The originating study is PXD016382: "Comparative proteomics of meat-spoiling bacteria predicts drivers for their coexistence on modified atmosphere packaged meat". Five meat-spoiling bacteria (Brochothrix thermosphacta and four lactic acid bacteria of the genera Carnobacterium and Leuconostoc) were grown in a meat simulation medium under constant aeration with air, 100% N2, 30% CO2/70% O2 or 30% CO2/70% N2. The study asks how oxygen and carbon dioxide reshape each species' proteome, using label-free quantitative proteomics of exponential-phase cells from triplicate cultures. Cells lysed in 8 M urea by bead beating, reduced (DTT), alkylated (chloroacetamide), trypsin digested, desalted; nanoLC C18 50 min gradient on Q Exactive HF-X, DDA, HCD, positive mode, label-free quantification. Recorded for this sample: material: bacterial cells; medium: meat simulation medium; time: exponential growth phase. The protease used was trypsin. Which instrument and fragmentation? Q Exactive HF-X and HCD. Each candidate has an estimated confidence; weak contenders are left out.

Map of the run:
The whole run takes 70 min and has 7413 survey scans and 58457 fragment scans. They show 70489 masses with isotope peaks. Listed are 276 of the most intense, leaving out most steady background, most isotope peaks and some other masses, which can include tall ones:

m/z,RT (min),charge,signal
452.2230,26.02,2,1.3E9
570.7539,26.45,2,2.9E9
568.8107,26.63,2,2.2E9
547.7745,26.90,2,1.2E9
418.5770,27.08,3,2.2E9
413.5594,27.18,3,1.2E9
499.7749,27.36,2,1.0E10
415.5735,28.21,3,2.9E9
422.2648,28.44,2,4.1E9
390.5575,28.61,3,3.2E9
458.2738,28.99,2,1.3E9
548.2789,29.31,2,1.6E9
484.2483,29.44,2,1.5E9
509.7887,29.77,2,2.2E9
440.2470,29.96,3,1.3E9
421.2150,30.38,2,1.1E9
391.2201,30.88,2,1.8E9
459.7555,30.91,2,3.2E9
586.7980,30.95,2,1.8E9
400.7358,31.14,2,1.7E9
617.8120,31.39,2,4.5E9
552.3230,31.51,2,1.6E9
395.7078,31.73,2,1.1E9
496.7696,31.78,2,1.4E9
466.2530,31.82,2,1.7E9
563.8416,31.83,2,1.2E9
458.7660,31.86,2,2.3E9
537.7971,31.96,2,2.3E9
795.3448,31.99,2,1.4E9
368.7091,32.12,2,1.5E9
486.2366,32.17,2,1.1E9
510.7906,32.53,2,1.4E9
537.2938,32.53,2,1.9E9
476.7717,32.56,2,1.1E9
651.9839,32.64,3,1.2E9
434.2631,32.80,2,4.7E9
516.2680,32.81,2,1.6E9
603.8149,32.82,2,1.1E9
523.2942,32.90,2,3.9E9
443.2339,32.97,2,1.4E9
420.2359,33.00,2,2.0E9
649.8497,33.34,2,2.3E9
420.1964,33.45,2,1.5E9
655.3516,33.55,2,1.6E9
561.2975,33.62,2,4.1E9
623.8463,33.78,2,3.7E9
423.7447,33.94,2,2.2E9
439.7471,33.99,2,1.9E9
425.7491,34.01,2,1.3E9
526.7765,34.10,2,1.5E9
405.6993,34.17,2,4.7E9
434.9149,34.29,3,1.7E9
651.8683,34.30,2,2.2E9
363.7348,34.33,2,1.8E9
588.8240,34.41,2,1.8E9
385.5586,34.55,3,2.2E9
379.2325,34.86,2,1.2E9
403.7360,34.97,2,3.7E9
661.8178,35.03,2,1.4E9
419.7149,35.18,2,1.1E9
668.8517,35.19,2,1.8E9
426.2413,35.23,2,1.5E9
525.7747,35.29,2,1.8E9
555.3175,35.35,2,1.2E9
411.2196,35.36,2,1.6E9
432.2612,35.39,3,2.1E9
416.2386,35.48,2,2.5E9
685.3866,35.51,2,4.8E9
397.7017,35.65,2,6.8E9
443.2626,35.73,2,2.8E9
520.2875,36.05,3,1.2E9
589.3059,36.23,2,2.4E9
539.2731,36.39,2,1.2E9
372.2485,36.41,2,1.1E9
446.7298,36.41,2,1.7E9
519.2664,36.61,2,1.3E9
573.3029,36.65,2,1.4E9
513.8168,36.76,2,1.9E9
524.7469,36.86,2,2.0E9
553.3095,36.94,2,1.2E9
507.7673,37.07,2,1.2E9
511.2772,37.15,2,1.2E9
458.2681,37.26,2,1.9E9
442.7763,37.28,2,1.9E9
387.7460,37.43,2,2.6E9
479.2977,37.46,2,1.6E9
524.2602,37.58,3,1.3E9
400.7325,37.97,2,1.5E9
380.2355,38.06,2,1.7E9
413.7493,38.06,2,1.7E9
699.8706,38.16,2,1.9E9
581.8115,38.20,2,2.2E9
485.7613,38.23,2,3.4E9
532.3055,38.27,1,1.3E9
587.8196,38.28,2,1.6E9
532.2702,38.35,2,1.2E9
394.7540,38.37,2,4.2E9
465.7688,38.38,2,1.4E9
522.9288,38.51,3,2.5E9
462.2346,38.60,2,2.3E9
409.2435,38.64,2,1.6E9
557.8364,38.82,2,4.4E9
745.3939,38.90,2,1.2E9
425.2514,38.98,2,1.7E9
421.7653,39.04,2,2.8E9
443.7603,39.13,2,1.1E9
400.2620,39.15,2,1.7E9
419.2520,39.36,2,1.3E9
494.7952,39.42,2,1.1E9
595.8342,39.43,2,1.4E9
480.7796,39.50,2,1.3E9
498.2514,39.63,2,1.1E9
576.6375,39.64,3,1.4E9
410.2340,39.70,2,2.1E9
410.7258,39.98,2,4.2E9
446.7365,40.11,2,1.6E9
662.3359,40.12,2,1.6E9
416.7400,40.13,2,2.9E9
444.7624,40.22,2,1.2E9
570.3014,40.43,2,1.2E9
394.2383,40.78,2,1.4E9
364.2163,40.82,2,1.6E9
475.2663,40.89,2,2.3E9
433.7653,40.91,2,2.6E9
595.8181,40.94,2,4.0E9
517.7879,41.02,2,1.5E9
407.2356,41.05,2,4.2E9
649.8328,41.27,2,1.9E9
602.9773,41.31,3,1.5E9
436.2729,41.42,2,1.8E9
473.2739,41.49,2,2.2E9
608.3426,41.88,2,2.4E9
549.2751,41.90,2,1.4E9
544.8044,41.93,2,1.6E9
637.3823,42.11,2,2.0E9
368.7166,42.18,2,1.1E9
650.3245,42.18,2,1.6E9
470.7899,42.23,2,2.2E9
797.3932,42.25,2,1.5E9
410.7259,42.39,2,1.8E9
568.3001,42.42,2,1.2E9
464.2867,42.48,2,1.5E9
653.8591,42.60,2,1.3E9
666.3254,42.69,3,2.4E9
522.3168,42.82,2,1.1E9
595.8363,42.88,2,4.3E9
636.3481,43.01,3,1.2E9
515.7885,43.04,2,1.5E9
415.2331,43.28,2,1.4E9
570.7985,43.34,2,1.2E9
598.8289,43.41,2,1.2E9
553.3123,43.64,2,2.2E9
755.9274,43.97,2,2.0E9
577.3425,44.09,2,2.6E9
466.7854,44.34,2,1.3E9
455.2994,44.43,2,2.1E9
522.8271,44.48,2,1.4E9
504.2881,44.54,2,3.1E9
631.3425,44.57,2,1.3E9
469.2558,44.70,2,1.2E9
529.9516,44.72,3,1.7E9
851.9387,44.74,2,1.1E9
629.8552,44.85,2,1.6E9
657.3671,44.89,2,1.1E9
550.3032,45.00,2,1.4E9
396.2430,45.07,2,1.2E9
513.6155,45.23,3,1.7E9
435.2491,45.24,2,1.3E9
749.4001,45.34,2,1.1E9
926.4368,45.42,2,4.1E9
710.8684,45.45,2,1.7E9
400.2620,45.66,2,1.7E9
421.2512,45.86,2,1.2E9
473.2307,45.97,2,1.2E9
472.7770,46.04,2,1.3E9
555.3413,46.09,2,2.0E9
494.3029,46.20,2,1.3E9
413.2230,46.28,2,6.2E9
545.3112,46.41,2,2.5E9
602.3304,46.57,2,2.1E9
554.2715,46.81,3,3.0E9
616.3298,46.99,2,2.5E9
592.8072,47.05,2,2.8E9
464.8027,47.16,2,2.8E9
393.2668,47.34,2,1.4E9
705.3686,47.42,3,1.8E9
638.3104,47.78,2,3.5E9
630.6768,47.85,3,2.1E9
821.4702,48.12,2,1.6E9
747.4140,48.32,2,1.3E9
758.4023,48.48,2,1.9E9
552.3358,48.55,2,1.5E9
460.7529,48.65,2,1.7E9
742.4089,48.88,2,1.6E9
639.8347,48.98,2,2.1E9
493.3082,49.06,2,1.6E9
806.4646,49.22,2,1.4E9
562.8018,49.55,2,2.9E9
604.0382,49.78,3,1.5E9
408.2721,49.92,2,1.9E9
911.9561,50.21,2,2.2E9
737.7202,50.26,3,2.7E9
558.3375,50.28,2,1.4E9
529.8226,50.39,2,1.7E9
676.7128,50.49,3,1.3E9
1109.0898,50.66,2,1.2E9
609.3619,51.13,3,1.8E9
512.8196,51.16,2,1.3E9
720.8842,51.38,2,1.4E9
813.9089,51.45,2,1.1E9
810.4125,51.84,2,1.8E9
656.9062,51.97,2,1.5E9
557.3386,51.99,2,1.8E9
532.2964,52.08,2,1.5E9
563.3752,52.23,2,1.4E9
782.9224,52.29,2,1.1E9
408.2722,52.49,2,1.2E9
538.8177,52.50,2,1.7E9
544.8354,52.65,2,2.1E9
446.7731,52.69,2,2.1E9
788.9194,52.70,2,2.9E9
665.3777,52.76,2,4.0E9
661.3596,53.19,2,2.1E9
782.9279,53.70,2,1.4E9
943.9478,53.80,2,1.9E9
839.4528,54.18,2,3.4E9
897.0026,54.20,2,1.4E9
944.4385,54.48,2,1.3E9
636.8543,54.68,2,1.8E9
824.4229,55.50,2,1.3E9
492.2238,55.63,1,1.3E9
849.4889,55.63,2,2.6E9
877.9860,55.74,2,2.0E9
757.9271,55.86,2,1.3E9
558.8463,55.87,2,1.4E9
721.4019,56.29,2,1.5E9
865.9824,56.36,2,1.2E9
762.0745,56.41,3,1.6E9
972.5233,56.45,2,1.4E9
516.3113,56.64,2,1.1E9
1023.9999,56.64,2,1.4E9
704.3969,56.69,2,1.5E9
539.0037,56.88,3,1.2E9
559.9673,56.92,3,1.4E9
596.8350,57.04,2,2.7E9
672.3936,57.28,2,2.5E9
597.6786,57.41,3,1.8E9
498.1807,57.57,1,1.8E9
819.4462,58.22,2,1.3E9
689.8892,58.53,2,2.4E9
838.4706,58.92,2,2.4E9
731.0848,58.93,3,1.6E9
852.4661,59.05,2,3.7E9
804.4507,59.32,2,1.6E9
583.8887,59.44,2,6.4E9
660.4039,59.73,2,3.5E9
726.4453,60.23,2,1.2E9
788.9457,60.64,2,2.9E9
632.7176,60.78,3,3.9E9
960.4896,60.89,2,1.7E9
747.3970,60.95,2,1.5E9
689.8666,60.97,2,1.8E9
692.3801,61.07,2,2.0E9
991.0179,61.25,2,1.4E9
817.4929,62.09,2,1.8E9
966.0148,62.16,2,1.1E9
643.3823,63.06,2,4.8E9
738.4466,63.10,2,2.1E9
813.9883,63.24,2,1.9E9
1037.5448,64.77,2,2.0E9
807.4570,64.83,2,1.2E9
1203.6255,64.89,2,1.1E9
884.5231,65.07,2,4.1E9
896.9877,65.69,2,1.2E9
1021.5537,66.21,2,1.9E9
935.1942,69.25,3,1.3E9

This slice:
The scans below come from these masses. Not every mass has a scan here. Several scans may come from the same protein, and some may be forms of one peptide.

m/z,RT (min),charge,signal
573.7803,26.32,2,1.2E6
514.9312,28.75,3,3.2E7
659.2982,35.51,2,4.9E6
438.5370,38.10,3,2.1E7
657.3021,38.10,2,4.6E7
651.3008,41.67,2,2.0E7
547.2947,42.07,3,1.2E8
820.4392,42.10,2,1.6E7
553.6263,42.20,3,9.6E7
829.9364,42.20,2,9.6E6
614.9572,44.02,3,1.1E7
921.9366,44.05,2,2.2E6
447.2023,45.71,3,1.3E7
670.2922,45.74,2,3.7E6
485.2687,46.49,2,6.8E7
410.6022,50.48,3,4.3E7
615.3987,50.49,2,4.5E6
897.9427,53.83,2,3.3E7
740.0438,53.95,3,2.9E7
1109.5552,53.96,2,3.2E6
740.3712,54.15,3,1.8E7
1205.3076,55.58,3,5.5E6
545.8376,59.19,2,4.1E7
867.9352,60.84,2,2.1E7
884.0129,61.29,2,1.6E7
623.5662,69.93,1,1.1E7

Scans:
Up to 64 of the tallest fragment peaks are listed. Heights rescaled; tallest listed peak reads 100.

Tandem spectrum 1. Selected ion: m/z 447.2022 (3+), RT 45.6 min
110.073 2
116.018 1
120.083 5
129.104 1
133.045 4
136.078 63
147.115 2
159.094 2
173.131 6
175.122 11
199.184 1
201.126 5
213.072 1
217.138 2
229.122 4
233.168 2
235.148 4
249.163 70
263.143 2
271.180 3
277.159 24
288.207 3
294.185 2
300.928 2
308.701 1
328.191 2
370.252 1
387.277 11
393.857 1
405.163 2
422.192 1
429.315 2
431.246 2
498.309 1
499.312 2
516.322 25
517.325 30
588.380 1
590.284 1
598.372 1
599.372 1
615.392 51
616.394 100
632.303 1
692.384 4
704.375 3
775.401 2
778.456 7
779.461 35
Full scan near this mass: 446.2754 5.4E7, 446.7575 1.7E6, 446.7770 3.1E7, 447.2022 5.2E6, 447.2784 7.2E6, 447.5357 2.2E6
Best match: C[Carbamidomethyl]PFC[Carbamidomethyl]ASWHFK (0.90)
From: Thioredoxin (CNY62_03225, A0A1D2L707)
Annotation: 110.073: immonium H; 120.083: immonium F; 129.104: y1-H2O; 133.045: a1; 147.115: y1; 159.094: immonium W; 277.159: y2-NH3; 294.185: y2; 393.857: y9³⁺; 405.163: b3; 431.246: y3; 590.284: y9²⁺; 775.401: y6
Probable co-eluting peptide: LYVEVIR, charge 2, m/z 446.28; its peaks: 175.122: y1; 288.207: y2; 387.277: y3; 516.322: y4; 615.392: y5; 778.456: y6

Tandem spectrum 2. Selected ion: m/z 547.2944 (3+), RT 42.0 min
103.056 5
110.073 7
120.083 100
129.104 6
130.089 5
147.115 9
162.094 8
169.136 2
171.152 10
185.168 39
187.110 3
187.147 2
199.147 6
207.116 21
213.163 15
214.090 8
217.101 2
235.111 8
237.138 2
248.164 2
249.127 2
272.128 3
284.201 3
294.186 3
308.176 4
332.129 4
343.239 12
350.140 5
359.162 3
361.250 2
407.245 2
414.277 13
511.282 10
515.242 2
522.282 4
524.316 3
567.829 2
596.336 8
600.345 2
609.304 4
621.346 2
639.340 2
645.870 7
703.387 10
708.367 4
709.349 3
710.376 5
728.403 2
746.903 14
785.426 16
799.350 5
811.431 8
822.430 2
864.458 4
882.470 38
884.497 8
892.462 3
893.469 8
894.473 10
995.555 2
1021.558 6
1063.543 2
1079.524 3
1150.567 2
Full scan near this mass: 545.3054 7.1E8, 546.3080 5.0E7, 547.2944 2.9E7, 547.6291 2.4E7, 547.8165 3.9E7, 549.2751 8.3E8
Best match: FSDVGLHVGQADAPVK (0.99)
From: Thioredoxin (CNY62_03225, A0A1D2L707)
Annotation: 110.073: immonium H; 120.083: immonium F; 129.104: y1-H2O; 130.089: y1-NH3; 147.115: y1; 207.116: a2; 217.101: b2-H2O; 235.111: b2; 237.138: internal-HV; 272.128: internal-DVG; 308.176: internal-GLH; 332.129: b3-H2O; 343.239: y3; 350.140: b3; 359.162: internal-SDVG; 407.245: internal-VGLH; 414.277: y4; 511.282: y10²⁺; 567.829: y11²⁺; 596.336: y12²⁺; 600.345: y6; 645.870: y13²⁺; 703.387: y14²⁺; 728.403: y7; 746.903: y15²⁺; 785.426: y8; 884.497: y9; 1021.558: y10
Probable co-eluting peptide: VIATADYLTK, charge 2, m/z 547.82; its peaks: 213.163: b2; 248.164: y2; 284.201: b3; 361.250: y3; 524.316: y4; 639.340: y5; 811.431: y7; 882.470: y8; 995.555: y9

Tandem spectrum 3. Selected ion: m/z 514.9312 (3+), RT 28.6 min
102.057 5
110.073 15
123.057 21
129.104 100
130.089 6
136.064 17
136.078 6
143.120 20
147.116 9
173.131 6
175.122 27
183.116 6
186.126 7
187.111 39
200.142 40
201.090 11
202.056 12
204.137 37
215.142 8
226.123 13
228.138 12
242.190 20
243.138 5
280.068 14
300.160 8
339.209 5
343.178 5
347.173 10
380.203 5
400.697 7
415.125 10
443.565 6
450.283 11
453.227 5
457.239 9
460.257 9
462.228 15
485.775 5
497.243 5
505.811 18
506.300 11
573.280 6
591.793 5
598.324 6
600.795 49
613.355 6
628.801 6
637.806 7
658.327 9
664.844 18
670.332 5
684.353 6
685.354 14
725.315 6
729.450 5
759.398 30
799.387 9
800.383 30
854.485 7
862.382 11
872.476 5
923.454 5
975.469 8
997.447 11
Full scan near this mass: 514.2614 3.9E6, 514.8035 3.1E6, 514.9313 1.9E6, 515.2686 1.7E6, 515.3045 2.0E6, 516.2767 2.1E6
Best match: DVKPQIHENYDGK (0.99)
From: Peptidase T (pepT, A0A1D2LGF3)
Annotation: 102.057: immonium E; 110.073: immonium H; 129.104: y1-H2O; 130.089: y1-NH3; 136.078: immonium Y; 147.116: y1; 186.126: y2-H2O; 187.111: a2; 204.137: y2; 339.209: internal-PQI; 443.565: y11³⁺; 591.793: y10-H2O²⁺; 600.795: y10²⁺; 664.844: y11²⁺; 670.332: b11²⁺; 725.315: y6; 862.382: y7; 975.469: y8

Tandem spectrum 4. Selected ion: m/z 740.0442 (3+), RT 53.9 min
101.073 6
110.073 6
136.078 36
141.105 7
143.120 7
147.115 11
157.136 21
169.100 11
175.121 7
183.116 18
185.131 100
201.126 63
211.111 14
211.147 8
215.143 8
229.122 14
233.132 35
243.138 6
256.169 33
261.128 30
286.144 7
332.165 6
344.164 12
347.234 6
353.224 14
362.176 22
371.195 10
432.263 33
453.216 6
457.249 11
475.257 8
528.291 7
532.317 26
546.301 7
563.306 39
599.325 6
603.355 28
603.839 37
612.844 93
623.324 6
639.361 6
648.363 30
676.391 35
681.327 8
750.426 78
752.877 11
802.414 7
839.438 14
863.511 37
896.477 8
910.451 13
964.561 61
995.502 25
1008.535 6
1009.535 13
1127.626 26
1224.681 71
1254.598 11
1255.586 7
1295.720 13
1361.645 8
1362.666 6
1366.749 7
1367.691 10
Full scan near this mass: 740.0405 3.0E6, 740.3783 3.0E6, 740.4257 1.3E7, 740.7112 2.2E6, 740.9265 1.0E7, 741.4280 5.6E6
Best match: EVGLTDVHLDENGYLMGTVR (0.99)
From: Peptidase T (pepT, A0A1D2LGF3)
Annotation: 110.073: immonium H; 136.078: immonium Y; 175.121: y1; 201.126: a2; 211.111: b2-H2O; 229.122: b2; 286.144: b3; 432.263: y4; 453.216: internal-TDVH; 563.306: y5; 676.391: y6; 681.327: b13-H2O²⁺; 752.877: y13²⁺; 802.414: y14²⁺; 896.477: y8; 910.451: y16²⁺; 995.502: y18²⁺; 1254.598: y11; 1361.645: b13-H2O; 1367.691: y12
Probable co-eluting peptide: IAAPYTIFAGQTVK, charge 2, m/z 740.43; its peaks: 147.115: y1; 185.131: b2; 256.169: b3; 347.234: y3; 353.224: b4; 532.317: y5; 603.355: y6; 750.426: y7; 863.511: y8; 964.561: y9; 1127.626: y10; 1224.681: y11; 1295.720: y12; 1366.749: y13

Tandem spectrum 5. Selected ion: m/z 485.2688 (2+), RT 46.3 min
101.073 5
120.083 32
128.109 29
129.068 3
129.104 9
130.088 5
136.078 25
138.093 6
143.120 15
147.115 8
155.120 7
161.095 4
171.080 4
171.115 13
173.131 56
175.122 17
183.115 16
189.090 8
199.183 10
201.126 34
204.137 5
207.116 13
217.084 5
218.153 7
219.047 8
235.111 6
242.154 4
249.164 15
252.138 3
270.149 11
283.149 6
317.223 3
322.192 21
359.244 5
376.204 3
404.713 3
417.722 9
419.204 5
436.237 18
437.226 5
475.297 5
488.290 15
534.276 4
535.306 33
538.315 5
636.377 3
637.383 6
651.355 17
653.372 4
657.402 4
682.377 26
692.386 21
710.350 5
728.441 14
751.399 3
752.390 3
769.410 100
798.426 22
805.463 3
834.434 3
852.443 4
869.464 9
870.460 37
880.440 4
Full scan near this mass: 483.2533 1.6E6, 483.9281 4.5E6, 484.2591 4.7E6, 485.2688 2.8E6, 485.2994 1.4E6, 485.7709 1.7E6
Best match: VTSFVNFR (0.99)
From: Thioredoxin (CNY62_03225, A0A1D2L707)
Annotation: 120.083: immonium F; 161.095: internal-TS-CO; 171.080: internal-TS-H2O; 173.131: a2; 175.122: y1; 183.115: b2-H2O; 189.090: internal-TS; 201.126: b2; 207.116: internal-SF-CO; 235.111: internal-SF; 270.149: b3-H2O; 322.192: y2; 376.204: y6-H2O²⁺; 436.237: y3; 535.306: y4; 682.377: y5; 751.399: y6-H2O; 752.390: y6-NH3; 769.410: y6; 852.443: y7-H2O; 870.460: y7

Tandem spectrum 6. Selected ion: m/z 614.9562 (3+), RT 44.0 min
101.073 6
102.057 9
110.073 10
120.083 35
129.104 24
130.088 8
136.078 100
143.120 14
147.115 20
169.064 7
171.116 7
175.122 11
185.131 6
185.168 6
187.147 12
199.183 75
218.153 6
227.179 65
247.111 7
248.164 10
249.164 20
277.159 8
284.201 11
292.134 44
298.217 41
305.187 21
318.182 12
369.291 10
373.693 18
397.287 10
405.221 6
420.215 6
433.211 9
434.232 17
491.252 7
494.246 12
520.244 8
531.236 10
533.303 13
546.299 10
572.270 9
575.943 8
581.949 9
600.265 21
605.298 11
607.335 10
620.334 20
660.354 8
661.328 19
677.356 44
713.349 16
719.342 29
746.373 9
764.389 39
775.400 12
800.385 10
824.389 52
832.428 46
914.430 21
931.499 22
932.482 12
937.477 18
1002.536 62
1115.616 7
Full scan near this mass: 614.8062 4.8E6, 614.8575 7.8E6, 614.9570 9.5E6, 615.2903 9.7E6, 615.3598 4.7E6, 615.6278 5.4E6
Best match: EGFFHLSNM[Oxidation]SGSVESAK (0.99)
From: Peptidase T (pepT, A0A1D2LGF3)
Annotation: 102.057: a1; 110.073: immonium H; 120.083: immonium F; 129.104: y1-H2O; 130.088: y1-NH3; 147.115: y1; 169.064: b2-H2O; 218.153: y2; 305.187: y3; 373.693: y8-H2O²⁺; 434.232: y4; 531.236: b9-H2O²⁺; 533.303: y5; 600.265: b5-H2O; 620.334: y6; 677.356: y7; 713.349: b6-H2O; 746.373: y8-H2O; 764.389: y8; 800.385: b7-H2O; 914.430: b8-H2O
Probable co-eluting peptide: ILAVLNNAGDTK, charge 2, m/z 614.86; its peaks: 227.179: b2; 248.164: y2; 298.217: b3; 397.287: b4; 420.215: y4; 491.252: y5; 605.298: y6; 719.342: y7; 832.428: y8; 931.499: y9; 1002.536: y10; 1115.616: y11

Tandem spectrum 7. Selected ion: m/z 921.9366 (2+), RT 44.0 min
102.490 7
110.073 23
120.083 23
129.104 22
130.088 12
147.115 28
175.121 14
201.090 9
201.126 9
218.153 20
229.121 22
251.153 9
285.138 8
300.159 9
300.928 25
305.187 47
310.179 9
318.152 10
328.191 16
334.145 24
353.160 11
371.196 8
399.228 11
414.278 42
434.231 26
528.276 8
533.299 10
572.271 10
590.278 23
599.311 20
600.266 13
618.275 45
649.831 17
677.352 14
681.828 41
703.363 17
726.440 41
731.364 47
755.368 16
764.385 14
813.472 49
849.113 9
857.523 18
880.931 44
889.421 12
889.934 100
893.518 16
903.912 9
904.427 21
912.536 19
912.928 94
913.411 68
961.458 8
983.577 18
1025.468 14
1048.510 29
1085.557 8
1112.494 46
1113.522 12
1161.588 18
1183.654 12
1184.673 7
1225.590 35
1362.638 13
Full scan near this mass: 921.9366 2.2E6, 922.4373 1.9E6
The same neutral mass as scan 6, at another charge and at about the same time. Recurring here: scan 6's y1, y2, y3, y4, y5, y7 and y8.
Best match: EGFFHLSNM[Oxidation]SGSVESAK (0.99)
From: Peptidase T (pepT, A0A1D2LGF3)
Annotation: 110.073: immonium H; 120.083: immonium F; 129.104: y1-H2O; 130.088: y1-NH3; 147.115: y1; 201.126: y2-NH3; 218.153: y2; 229.121: internal-VE; 251.153: internal-HL; 285.138: internal-FH; 305.187: y3; 334.145: b3; 434.231: y4; 533.299: y5; 590.278: a5; 600.266: b5-H2O; 618.275: b5; 649.831: y13-CH4SO²⁺; 677.352: y7; 681.828: y13²⁺; 703.363: a6; 731.364: b6; 755.368: y14²⁺; 764.385: y8; 889.934: precursor-CH4SO²⁺; 912.928: precursor-H2O²⁺; 913.411: precursor-NH3²⁺; 1025.468: y10; 1048.510: y11-CH4SO; 1112.494: y11; 1161.588: y12-CH4SO; 1225.590: y12; 1362.638: y13

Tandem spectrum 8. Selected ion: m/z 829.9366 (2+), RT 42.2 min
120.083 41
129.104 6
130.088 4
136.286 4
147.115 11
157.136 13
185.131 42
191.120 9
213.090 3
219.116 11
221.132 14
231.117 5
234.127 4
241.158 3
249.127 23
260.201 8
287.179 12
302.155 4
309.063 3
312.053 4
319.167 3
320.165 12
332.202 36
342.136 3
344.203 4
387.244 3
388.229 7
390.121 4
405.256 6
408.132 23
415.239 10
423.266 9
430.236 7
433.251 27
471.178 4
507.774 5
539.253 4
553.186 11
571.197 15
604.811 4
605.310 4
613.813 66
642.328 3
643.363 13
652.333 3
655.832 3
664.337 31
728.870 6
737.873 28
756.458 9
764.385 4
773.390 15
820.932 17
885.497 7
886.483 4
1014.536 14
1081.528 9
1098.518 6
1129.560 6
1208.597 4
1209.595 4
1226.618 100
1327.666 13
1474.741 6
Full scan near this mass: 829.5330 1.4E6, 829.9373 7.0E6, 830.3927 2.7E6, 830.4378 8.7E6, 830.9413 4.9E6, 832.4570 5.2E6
Best match: IAFTPDEEIGRGPEK (0.99)
From: Peptidase T (pepT, A0A1D2LGF3)
Annotation: 120.083: immonium F; 129.104: y1-H2O; 130.088: y1-NH3; 147.115: y1; 157.136: a2; 185.131: b2; 191.120: internal-AF-CO; 213.090: internal-PD; 219.116: internal-AF; 221.132: internal-FT-CO; 231.117: internal-FT-H2O; 249.127: internal-FT; 302.155: internal-AFT-H2O; 320.165: internal-AFT; 332.202: b3; 342.136: internal-PDE; 405.256: a4; 415.239: b4-H2O; 430.236: y4; 433.251: b4; 471.178: internal-PDEE; 507.774: y9²⁺; 604.811: y11-H2O²⁺; 605.310: y11-H2O²⁺ isotope; 613.813: y11²⁺; 643.363: y6; 664.337: y12²⁺; 728.870: y13-H2O²⁺; 737.873: y13²⁺; 764.385: y14-H2O²⁺; 773.390: y14²⁺; 820.932: precursor-H2O²⁺; 885.497: y8; 1014.536: y9; 1129.560: y10; 1209.595: y11-NH3; 1226.618: y11; 1327.666: y12; 1474.741: y13

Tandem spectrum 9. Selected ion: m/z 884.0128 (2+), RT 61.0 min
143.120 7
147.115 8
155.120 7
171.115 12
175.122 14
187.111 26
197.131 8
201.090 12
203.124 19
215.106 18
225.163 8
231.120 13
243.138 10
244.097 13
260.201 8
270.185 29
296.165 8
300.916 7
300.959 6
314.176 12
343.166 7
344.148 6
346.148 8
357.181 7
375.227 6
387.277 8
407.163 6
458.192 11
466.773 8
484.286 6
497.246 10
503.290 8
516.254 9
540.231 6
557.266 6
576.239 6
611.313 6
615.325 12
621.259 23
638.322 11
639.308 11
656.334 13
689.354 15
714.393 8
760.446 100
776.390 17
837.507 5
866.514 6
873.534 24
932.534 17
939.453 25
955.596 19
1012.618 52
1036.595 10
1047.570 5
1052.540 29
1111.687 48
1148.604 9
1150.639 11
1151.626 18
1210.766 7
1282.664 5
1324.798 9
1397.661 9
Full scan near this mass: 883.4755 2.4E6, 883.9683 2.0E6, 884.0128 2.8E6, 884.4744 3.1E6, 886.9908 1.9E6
Best match: EALENVVGPVLTDVALK (0.99)
From: Threonylcarbamoyl-AMP synthase (CNY62_06860, A0A1D2LBU3)
Annotation: 147.115: y1; 201.090: b2; 260.201: y2; 296.165: b3-H2O; 314.176: b3; 343.166: internal-ENV; 357.181: internal-LEN; 557.266: b5; 638.322: b6-H2O; 639.308: b6-NH3; 656.334: b6; 955.596: y9; 1012.618: y10; 1111.687: y11; 1210.766: y12; 1324.798: y13
Probable co-eluting peptide: GLVVDMVIYSGEGADIK, charge 2, m/z 883.47; its peaks: 171.115: b2; 270.185: b3; 375.227: y3; 484.286: b5; 503.290: y5; 615.325: b6; 689.354: y7; 714.393: b7; 776.390: y8; 939.453: y9; 1052.540: y10

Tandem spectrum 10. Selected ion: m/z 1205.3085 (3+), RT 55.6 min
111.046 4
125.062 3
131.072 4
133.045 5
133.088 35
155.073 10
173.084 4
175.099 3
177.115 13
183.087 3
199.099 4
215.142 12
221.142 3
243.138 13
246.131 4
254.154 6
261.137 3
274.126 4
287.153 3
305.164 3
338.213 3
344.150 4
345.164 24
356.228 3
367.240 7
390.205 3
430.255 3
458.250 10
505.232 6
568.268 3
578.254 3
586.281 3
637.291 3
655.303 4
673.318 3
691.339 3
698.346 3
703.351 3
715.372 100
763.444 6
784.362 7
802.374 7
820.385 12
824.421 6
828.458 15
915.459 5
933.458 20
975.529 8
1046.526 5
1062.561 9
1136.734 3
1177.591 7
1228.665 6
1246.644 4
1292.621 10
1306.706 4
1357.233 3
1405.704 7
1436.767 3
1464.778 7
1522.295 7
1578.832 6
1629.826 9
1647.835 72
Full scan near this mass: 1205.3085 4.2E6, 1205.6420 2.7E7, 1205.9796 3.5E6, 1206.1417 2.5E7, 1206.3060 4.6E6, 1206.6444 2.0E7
Best match: IAC[Carbamidomethyl]IIDGGTTGVGVESTVLDC[Carbamidomethyl]SGSQPVILRPGGVTK (0.90)
From: Threonylcarbamoyl-AMP synthase (CNY62_06860, A0A1D2LBU3)
Annotation: 133.045: immonium C(cam); 345.164: b3; 430.255: a4; 458.250: b4; 828.458: y16²⁺; 1136.734: y11; 1228.665: y24²⁺; 1306.706: y26²⁺; 1357.233: y27²⁺; 1464.778: y30²⁺; 1522.295: y31²⁺; 1578.832: y32²⁺

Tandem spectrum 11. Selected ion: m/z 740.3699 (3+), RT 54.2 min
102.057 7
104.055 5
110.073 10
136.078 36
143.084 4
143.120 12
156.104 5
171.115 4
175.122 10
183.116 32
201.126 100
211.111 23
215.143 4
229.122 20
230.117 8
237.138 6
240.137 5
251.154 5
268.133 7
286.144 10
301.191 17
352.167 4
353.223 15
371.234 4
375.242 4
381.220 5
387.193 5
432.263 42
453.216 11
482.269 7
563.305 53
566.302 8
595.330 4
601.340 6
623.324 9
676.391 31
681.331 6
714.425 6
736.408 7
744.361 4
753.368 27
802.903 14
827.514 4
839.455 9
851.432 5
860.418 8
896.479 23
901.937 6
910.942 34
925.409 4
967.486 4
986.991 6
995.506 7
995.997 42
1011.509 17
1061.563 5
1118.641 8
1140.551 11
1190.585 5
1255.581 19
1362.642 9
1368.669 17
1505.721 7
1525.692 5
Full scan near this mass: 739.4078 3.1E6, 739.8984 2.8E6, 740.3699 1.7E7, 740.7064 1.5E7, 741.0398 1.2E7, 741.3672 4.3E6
Compared with scan 4, this peptide measures about 0.98 Da heavier. The peaks in common include that scan's b2, b3, y1, y4, y5, y6 and y8. Shifted by that mass, divided by the ion's charge: scan 4's y11 to 1255.581, y12 to 1368.669, y13²⁺ to 753.368, y14²⁺ to 802.903, y16²⁺ to 910.942.
Best match: EVGLTDVHLDEN[Deamidated]GYLMGTVR (0.99)
From: Peptidase T (pepT, A0A1D2LGF3)
Annotation: 102.057: a1; 104.055: immonium M; 110.073: immonium H; 136.078: immonium Y; 143.120: internal-GL-CO; 171.115: internal-GL; 175.122: y1; 201.126: a2; 211.111: b2-H2O; 215.143: internal-LT; 229.122: b2; 237.138: internal-VH; 251.154: internal-HL; 268.133: b3-H2O; 286.144: b3; 352.167: internal-DVH; 371.234: internal-VGLT; 375.242: y3; 381.220: b4-H2O; 387.193: internal-GLTD; 432.263: y4; 453.216: internal-TDVH; 482.269: b5-H2O; 563.305: y5; 676.391: y6; 744.361: y13-H2O²⁺; 753.368: y13²⁺; 802.903: y14²⁺; 839.455: y7; 851.432: b8; 860.418: y15²⁺; 896.479: y8; 901.937: y16-H2O²⁺; 910.942: y16²⁺; 967.486: y17²⁺; 986.991: y18-H2O²⁺; 995.997: y18²⁺; 1011.509: y9; 1140.551: y10; 1190.585: b11-H2O; 1255.581: y11; 1362.642: b13-H2O; 1368.669: y12; 1505.721: y13; 1525.692: b14-H2O

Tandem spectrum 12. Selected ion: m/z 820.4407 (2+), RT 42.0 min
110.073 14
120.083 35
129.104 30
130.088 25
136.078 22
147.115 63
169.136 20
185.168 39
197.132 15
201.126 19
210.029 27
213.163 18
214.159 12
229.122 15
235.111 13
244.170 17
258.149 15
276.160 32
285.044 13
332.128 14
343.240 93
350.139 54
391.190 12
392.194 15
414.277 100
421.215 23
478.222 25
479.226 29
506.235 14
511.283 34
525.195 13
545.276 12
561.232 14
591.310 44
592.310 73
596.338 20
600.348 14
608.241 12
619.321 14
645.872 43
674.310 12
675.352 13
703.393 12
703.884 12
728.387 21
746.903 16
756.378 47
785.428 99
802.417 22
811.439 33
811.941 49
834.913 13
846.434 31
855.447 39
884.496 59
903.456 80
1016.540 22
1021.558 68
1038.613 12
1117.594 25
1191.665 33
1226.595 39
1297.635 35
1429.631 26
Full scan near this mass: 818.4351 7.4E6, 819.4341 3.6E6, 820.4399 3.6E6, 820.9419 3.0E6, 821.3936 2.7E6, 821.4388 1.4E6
Same neutral mass as scan 2, in a different charge state and at about the same time. The peaks in common include that scan's y6, y8, y9, y10, y10²⁺, y12²⁺, y13²⁺ and y15²⁺.
Best match: FSDVGLHVGQADAPVK (0.99)
From: Thioredoxin (CNY62_03225, A0A1D2L707)
Annotation: 110.073: immonium H; 120.083: immonium F; 129.104: y1-H2O; 130.088: y1-NH3; 147.115: y1; 169.136: internal-PV-CO; 197.132: internal-PV; 235.111: b2; 332.128: b3-H2O; 343.240: y3; 350.139: b3; 414.277: y4; 506.235: b5; 511.283: y10²⁺; 596.338: y12²⁺; 600.348: y6; 619.321: b6; 645.872: y13²⁺; 728.387: a7; 746.903: y15²⁺; 756.378: b7; 785.428: y8; 811.439: precursor-H2O²⁺; 811.941: precursor-H2O²⁺ isotope; 855.447: b8; 884.496: y9; 1021.558: y10; 1191.665: y12; 1226.595: b12; 1297.635: b13

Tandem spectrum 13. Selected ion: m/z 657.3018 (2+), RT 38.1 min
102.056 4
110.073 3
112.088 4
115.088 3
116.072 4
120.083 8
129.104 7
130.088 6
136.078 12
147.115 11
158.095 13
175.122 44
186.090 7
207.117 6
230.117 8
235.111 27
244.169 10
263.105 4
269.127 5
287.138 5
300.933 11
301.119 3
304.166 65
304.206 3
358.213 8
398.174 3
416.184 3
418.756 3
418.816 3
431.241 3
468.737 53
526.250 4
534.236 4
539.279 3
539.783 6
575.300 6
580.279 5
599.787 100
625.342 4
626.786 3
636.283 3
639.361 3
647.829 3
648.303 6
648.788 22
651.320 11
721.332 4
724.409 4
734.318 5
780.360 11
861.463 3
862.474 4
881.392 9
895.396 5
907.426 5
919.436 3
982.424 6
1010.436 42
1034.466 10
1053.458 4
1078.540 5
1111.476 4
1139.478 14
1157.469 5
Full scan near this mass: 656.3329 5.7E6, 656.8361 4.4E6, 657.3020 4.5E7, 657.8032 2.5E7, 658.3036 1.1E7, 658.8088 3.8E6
Best match: DFDREAFEER (0.99)
From: Peptidase T (pepT, A0A1D2LGF3)
Annotation: 102.056: immonium E; 112.088: immonium R-NH3; 120.083: immonium F; 158.095: y1-NH3; 175.122: y1; 235.111: a2; 263.105: b2; 287.138: y2-NH3; 304.166: y2; 416.184: y3-NH3; 468.737: y7²⁺; 526.250: y8²⁺; 534.236: b4; 580.279: y4; 599.787: y9²⁺; 648.788: precursor-NH3²⁺; 651.320: y5; 734.318: b6; 780.360: y6; 881.392: b7; 919.436: y7-NH3; 1010.436: b8; 1034.466: y8-NH3; 1111.476: a9; 1139.478: b9

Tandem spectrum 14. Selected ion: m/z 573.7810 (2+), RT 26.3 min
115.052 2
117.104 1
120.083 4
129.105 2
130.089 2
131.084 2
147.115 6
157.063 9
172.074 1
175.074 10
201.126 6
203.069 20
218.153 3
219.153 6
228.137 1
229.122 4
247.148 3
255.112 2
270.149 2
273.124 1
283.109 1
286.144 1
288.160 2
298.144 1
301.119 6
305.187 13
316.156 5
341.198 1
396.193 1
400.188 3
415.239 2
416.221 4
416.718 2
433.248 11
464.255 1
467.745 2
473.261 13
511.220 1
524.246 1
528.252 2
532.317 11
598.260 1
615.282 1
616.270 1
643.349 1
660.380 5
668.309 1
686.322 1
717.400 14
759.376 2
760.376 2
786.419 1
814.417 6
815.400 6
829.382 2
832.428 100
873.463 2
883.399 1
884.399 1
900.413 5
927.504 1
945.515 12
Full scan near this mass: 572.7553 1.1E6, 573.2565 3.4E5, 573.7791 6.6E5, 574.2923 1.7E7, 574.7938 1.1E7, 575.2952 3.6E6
Best match: VFAGGENMHGK (0.70)
From: Peptidase T (pepT, A0A1D2LGF3), if the peptide is right
Annotation: 120.083: immonium F; 129.105: y1-H2O; 130.089: y1-NH3; 147.115: y1; 219.153: a2; 247.148: b2; 341.198: y3; 524.246: y10²⁺; 829.382: y8; 900.413: y9

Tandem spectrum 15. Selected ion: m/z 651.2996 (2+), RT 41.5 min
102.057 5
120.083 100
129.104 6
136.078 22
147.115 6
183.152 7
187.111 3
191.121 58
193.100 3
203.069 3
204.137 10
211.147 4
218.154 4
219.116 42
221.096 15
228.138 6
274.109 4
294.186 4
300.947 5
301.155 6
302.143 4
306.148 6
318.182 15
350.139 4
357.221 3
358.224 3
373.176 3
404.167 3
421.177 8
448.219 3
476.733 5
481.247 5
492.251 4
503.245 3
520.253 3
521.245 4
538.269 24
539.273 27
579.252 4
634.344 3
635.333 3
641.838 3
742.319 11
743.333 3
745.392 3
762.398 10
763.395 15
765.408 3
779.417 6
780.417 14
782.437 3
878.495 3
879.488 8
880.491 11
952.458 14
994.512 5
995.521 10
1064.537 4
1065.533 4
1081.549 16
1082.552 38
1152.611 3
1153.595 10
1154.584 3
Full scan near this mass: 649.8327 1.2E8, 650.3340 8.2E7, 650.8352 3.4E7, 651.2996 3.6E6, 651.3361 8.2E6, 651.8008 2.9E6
Best match: YGEPIYMDDAK (0.90)
From: 1-acyl-sn-glycerol-3-phosphate acyltransferase (plsC, A0A1D2KTF0)
Annotation: 102.057: immonium E; 129.104: y1-H2O; 136.078: immonium Y; 147.115: y1; 193.100: a2; 218.154: y2; 221.096: b2; 350.139: b3; 476.733: y8²⁺; 579.252: y5; 742.319: y6; 952.458: y8
Probable co-eluting peptide: FASDVQLGYNGK, charge 2, m/z 649.83; its peaks: 204.137: y2; 219.116: b2; 306.148: b3; 318.182: y3; 421.177: b4; 481.247: y4; 538.269: y5; 779.417: y7

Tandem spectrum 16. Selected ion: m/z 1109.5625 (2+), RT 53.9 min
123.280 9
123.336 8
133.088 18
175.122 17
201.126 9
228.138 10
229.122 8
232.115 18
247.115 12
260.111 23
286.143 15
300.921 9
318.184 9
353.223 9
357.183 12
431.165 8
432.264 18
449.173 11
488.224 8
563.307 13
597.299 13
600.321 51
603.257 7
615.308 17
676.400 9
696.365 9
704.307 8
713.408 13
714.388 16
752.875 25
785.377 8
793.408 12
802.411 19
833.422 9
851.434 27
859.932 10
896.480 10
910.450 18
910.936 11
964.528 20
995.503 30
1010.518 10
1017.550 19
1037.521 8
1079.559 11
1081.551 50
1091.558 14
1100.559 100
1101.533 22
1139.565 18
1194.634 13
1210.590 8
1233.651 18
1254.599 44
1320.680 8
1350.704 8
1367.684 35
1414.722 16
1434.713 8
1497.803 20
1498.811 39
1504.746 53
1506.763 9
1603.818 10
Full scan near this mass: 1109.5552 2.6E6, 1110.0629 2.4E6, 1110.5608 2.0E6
The same neutral mass as scan 4, at another charge and at about the same time. Recurring here: scan 4's y5, y8, y11, y12, y13²⁺, y14²⁺, y16²⁺ and y18²⁺.
Best match: EVGLTDVHLDENGYLMGTVR (0.99)
From: Peptidase T (pepT, A0A1D2LGF3)
Annotation: 175.122: y1; 201.126: a2; 229.122: b2; 286.143: b3; 432.264: y4; 563.307: y5; 597.299: b6-H2O; 615.308: b6; 696.365: b7-H2O; 752.875: y13²⁺; 793.408: y14-H2O²⁺; 802.411: y14²⁺; 833.422: b8-H2O; 851.434: b8; 859.932: y15²⁺; 896.480: y8; 910.450: y16²⁺; 964.528: b9; 995.503: y18²⁺; 1010.518: y9; 1079.559: b10; 1100.559: precursor-H2O²⁺; 1139.565: y10; 1254.599: y11; 1367.684: y12; 1504.746: y13; 1603.818: y14

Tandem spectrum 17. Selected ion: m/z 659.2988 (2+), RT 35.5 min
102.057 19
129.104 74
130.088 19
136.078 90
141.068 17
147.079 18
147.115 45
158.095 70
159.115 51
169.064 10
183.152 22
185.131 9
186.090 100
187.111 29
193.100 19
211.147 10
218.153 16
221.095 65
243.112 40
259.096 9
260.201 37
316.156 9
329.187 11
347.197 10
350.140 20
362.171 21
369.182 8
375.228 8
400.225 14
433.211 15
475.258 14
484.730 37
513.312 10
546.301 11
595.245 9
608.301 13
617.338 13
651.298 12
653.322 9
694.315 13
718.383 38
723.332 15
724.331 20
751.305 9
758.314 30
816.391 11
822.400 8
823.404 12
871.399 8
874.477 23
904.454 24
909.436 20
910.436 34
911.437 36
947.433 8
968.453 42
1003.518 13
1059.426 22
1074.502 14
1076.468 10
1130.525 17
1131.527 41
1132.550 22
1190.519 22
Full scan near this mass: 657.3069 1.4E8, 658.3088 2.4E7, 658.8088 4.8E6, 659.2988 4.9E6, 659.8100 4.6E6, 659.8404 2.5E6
Against scan 15, the neutral mass is about 16.00 Da heavier. Shared peaks include that scan's b2, b3, y1 and y2. Shifted by that mass, divided by the ion's charge: that scan's y5 to 595.245, y6 to 758.314, y8 to 968.453, y8²⁺ to 484.730.
Best match: YGEPIYM[Oxidation]DDAK (0.99)
From: 1-acyl-sn-glycerol-3-phosphate acyltransferase (plsC, A0A1D2KTF0)
Annotation: 102.057: immonium E; 129.104: y1-H2O; 130.088: y1-NH3; 136.078: immonium Y; 147.115: y1; 193.100: a2; 218.153: y2; 221.095: b2; 316.156: y3-NH3; 350.140: b3; 484.730: y8²⁺; 595.245: y5; 694.315: y6-CH4SO; 751.305: internal-PIYM[Oxidation]DD; 758.314: y6; 871.399: y7; 904.454: y8-CH4SO; 968.453: y8

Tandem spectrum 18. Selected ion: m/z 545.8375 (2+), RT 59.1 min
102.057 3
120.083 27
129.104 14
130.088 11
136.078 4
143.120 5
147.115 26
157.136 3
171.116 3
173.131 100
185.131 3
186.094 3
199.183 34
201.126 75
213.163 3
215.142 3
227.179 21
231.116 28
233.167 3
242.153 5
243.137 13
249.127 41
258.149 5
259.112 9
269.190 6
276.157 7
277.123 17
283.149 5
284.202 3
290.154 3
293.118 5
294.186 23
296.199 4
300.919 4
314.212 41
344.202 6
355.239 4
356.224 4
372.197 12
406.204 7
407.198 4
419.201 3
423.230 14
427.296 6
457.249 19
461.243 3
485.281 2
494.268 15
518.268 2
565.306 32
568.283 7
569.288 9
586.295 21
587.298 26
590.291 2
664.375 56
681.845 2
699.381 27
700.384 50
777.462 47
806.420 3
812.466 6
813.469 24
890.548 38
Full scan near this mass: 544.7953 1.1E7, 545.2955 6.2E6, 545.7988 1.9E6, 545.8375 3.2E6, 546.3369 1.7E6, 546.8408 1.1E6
Best match: SLLLVAAFEK (0.99)
From: 1-acyl-sn-glycerol-3-phosphate acyltransferase (plsC, A0A1D2KTF0)
Annotation: 102.057: immonium E; 120.083: immonium F; 129.104: y1-H2O; 130.088: y1-NH3; 143.120: internal-VA-CO; 147.115: y1; 171.116: internal-VA; 173.131: a2; 199.183: internal-LL-CO; 201.126: b2; 213.163: internal-LV; 227.179: internal-LL; 242.153: internal-VAA; 258.149: y2-H2O; 276.157: y2; 284.202: internal-LVA; 290.154: internal-AAF; 296.199: b3-H2O; 314.212: b3; 355.239: internal-LVAA; 406.204: y3-NH3; 419.201: internal-AAFE; 423.230: y3; 427.296: b4; 494.268: y4; 565.306: y5; 664.375: y6; 777.462: y7; 890.548: y8
Probable co-eluting peptide: EFILEYFK, charge 2, m/z 544.79; its peaks: 277.123: b2; 294.186: y2; 457.249: y3; 586.295: y4; 699.381: y5; 812.466: y6

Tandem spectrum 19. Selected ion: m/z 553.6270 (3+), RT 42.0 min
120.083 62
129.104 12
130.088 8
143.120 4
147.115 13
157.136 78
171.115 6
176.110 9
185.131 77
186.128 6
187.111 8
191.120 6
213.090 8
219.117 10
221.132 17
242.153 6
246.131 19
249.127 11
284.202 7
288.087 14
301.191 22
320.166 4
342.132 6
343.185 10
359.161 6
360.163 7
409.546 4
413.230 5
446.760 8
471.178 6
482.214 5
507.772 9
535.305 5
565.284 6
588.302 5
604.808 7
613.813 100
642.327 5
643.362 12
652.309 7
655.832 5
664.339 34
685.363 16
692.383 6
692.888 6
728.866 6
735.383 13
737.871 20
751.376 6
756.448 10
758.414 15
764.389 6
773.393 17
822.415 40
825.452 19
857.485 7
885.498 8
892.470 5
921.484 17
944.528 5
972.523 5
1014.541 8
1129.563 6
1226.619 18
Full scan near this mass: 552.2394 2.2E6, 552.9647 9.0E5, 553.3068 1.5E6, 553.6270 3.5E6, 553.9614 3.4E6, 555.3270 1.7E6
Same neutral mass as scan 8, at another charge and at about the same time. The peaks in common include scan 8's y9, y9²⁺, y10, y11, y11²⁺, y12²⁺, y13²⁺ and y14²⁺.
Best match: IAFTPDEEIGRGPEK (0.99)
From: Peptidase T (pepT, A0A1D2LGF3)
Annotation: 120.083: immonium F; 129.104: y1-H2O; 130.088: y1-NH3; 143.120: internal-IG-CO; 147.115: y1; 157.136: a2; 171.115: internal-IG; 185.131: b2; 187.111: y3²⁺; 191.120: internal-AF-CO; 213.090: internal-PD; 219.117: internal-AF; 221.132: internal-FT-CO; 249.127: internal-FT; 320.166: internal-AFT; 342.132: internal-PDE; 471.178: internal-PDEE; 507.772: y9²⁺; 565.284: y10²⁺; 604.808: y11-H2O²⁺; 613.813: y11²⁺; 643.362: y6; 664.339: y12²⁺; 728.866: y13-H2O²⁺; 737.871: y13²⁺; 756.448: y7; 764.389: y14-H2O²⁺; 773.393: y14²⁺; 885.498: y8; 1014.541: y9; 1129.563: y10; 1226.619: y11
Probable co-eluting peptide: C[Carbamidomethyl]LIRPANFPEGTPGK, charge 3, m/z 552.96; its peaks: 301.191: y3; 685.363: y7; 825.452: b7; 972.523: b8

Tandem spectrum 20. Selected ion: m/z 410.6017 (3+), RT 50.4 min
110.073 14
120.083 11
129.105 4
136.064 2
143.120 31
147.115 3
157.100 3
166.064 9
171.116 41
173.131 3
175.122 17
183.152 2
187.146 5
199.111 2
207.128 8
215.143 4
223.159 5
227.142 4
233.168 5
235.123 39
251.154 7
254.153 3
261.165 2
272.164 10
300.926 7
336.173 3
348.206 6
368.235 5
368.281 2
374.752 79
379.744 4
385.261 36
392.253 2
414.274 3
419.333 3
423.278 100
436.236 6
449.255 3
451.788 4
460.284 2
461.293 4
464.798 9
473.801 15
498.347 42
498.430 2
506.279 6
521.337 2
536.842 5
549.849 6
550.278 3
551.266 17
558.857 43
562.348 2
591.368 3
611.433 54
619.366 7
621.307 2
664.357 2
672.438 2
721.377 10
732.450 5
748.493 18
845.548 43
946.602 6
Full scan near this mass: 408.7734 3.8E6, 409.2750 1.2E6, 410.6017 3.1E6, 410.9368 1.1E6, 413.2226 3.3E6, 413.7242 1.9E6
Best match: LGITPHIIPIR (0.99)
From: Peptidase T (pepT, A0A1D2LGF3)
Annotation: 110.073: immonium H; 143.120: a2; 171.116: b2; 175.122: y1; 187.146: internal-IT-CO; 199.111: internal-TP; 207.128: internal-PH-CO; 215.143: internal-IT; 223.159: internal-HI-CO; 235.123: internal-PH; 251.154: internal-HI; 254.153: internal-GIT-H2O; 272.164: internal-GIT; 336.173: internal-TPH; 348.206: internal-PHI; 368.235: y3-NH3; 374.752: y6²⁺; 385.261: y3; 423.278: y7²⁺; 449.255: internal-ITPH; 461.293: internal-PHII; 464.798: y8-H2O²⁺; 473.801: y8²⁺; 498.347: y4; 521.337: y9-H2O²⁺; 549.849: y10-H2O²⁺; 558.857: y10²⁺; 591.368: a6; 611.433: y5; 619.366: b6; 732.450: b7; 748.493: y6; 845.548: y7; 946.602: y8

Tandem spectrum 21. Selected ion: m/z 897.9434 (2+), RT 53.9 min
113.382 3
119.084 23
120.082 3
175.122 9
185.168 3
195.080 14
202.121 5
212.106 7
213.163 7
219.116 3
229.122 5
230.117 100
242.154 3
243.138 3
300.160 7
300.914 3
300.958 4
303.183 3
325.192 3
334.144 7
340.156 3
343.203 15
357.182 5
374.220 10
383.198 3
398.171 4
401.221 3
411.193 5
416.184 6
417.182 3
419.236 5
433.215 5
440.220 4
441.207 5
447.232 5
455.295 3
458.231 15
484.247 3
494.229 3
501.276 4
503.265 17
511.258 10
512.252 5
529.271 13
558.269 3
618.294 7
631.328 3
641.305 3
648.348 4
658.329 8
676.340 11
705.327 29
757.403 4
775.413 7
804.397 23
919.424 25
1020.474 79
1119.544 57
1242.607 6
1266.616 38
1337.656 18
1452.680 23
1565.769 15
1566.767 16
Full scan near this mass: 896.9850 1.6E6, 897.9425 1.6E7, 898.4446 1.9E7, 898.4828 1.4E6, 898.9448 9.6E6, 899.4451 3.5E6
Best match: TQLDAFVTDVSDEAQR (0.99)
From: Threonylcarbamoyl-AMP synthase (CNY62_06860, A0A1D2LBU3)
Annotation: 120.082: immonium F; 175.122: y1; 202.121: a2; 212.106: b2-H2O; 219.116: internal-AF; 229.122: internal-LD; 230.117: b2; 242.154: internal-QL; 300.160: internal-LDA; 303.183: y2; 325.192: b3-H2O; 334.144: internal-DAF; 343.203: b3; 357.182: internal-QLD; 374.220: y3; 419.236: internal-AFVT; 433.215: internal-DAFV; 440.220: b4-H2O; 441.207: b4-NH3; 447.232: internal-LDAF; 458.231: b4; 501.276: a5; 503.265: y4; 511.258: b5-H2O; 529.271: b5; 618.294: y5; 648.348: a6; 658.329: b6-H2O; 676.340: b6; 705.327: y6; 757.403: b7-H2O; 775.413: b7; 804.397: y7; 919.424: y8; 1020.474: y9; 1119.544: y10; 1266.616: y11; 1337.656: y12; 1452.680: y13; 1565.769: y14; 1566.767: y14 isotope

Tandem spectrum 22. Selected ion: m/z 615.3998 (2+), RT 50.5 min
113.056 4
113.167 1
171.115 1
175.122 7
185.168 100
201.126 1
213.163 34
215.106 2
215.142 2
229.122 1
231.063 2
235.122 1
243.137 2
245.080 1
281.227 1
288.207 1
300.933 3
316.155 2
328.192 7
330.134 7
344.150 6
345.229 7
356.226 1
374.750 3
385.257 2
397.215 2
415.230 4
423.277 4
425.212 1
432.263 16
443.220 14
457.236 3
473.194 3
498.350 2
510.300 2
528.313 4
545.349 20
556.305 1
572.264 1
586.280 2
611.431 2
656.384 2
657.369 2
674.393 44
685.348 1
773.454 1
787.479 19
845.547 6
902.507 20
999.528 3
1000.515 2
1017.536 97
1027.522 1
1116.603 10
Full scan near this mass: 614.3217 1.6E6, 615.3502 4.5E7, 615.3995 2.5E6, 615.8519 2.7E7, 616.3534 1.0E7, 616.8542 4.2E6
The same neutral mass as scan 20, at another charge and at about the same time. Shared peaks include that scan's b2, y1, y3, y4, y5, y6²⁺, y7 and y7²⁺.
Best match: LGITPHIIPIR (0.90)
From: Peptidase T (pepT, A0A1D2LGF3)
Annotation: 171.115: b2; 175.122: y1; 288.207: y2; 374.750: y6²⁺; 385.257: y3; 423.277: y7²⁺; 498.350: y4; 611.431: y5; 845.547: y7

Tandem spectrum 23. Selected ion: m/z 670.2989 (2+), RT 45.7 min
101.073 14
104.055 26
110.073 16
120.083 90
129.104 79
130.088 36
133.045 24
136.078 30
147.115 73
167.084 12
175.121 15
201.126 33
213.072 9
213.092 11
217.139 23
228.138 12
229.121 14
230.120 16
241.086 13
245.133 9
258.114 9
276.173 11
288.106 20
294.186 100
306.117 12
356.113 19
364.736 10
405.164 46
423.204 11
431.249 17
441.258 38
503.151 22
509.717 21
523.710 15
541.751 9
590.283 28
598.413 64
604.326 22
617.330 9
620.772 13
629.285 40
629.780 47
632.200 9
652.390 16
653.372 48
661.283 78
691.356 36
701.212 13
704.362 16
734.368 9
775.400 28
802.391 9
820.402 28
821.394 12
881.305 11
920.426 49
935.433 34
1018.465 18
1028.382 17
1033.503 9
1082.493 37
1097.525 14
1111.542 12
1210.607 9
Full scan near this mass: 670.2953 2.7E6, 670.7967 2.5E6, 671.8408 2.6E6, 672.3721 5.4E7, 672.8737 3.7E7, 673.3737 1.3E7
Same neutral mass as scan 1, in a different charge state and at about the same time. Shared peaks include scan 1's b3, y1, y2, y3, y6 and y9²⁺.
Best match: C[Carbamidomethyl]PFC[Carbamidomethyl]ASWHFK (0.99)
From: Thioredoxin (CNY62_03225, A0A1D2L707)
Annotation: 110.073: immonium H; 120.083: immonium F; 129.104: y1-H2O; 130.088: y1-NH3; 133.045: a1; 147.115: y1; 217.139: internal-PF-CO; 245.133: internal-PF; 276.173: y2-H2O; 294.186: y2; 405.164: b3; 431.249: y3; 523.710: b8²⁺; 541.751: y8²⁺; 590.283: y9²⁺; 617.330: y4; 704.362: y5; 775.400: y6; 935.433: y7

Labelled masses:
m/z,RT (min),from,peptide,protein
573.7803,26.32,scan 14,VFAGGENMHGK (uncertain),"pepT, if the peptide is right"
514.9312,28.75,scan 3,DVKPQIHENYDGK,pepT
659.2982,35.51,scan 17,YGEPIYM[Oxidation]DDAK,plsC
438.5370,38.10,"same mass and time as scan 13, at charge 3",DFDREAFEER,pepT
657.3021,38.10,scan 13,DFDREAFEER,pepT
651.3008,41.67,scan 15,YGEPIYMDDAK,plsC
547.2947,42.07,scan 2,FSDVGLHVGQADAPVK,Thioredoxin (A0A1D2L707)
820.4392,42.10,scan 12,FSDVGLHVGQADAPVK,Thioredoxin (A0A1D2L707)
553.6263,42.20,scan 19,IAFTPDEEIGRGPEK,pepT
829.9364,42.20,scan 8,IAFTPDEEIGRGPEK,pepT
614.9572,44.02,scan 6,EGFFHLSNM[Oxidation]SGSVESAK,pepT
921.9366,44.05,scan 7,EGFFHLSNM[Oxidation]SGSVESAK,pepT
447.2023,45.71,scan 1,C[Carbamidomethyl]PFC[Carbamidomethyl]ASWHFK,Thioredoxin (A0A1D2L707)
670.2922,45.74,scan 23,C[Carbamidomethyl]PFC[Carbamidomethyl]ASWHFK,Thioredoxin (A0A1D2L707)
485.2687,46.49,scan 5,VTSFVNFR,Thioredoxin (A0A1D2L707)
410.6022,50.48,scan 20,LGITPHIIPIR,pepT
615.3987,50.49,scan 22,LGITPHIIPIR,pepT
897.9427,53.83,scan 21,TQLDAFVTDVSDEAQR,Threonylcarbamoyl-AMP synthase (A0A1D2LBU3)
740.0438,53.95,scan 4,EVGLTDVHLDENGYLMGTVR,pepT
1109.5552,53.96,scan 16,EVGLTDVHLDENGYLMGTVR,pepT
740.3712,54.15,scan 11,EVGLTDVHLDEN[Deamidated]GYLMGTVR,pepT
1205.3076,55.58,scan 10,IAC[Carbamidomethyl]IIDGGTTGVGVESTVLDC[Carbamidomethyl]SGSQPVILRPGGVTK,Threonylcarbamoyl-AMP synthase (A0A1D2LBU3)
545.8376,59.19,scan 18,SLLLVAAFEK,plsC
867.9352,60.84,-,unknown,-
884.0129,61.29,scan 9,EALENVVGPVLTDVALK,Threonylcarbamoyl-AMP synthase (A0A1D2LBU3)
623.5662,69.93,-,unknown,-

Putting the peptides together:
- Scans 1, 2, 5, 12 and 23: 3 peptides of Thioredoxin (CNY62_03225, A0A1D2L707). These scans cover residues 6-39 of its 171 residues.
- Scans 3, 4, 6, 7, 8, 11, 13, 16, 19, 20 and 22: 6 peptides of Peptidase T (pepT, A0A1D2LGF3). These scans cover residues 45-64, 88-100, 168-182, 259-275, 282-291 and 343-353 of its 406 residues. Scan 14 may belong here too.
- Scans 9, 10 and 21: 3 peptides of Threonylcarbamoyl-AMP synthase (CNY62_06860, A0A1D2LBU3). These scans cover residues 75-90 and 170-222 of its 349 residues.
- Scans 15, 17 and 18: 2 peptides of 1-acyl-sn-glycerol-3-phosphate acyltransferase (plsC, A0A1D2KTF0). These scans cover residues 161-171 and 180-189 of its 201 residues.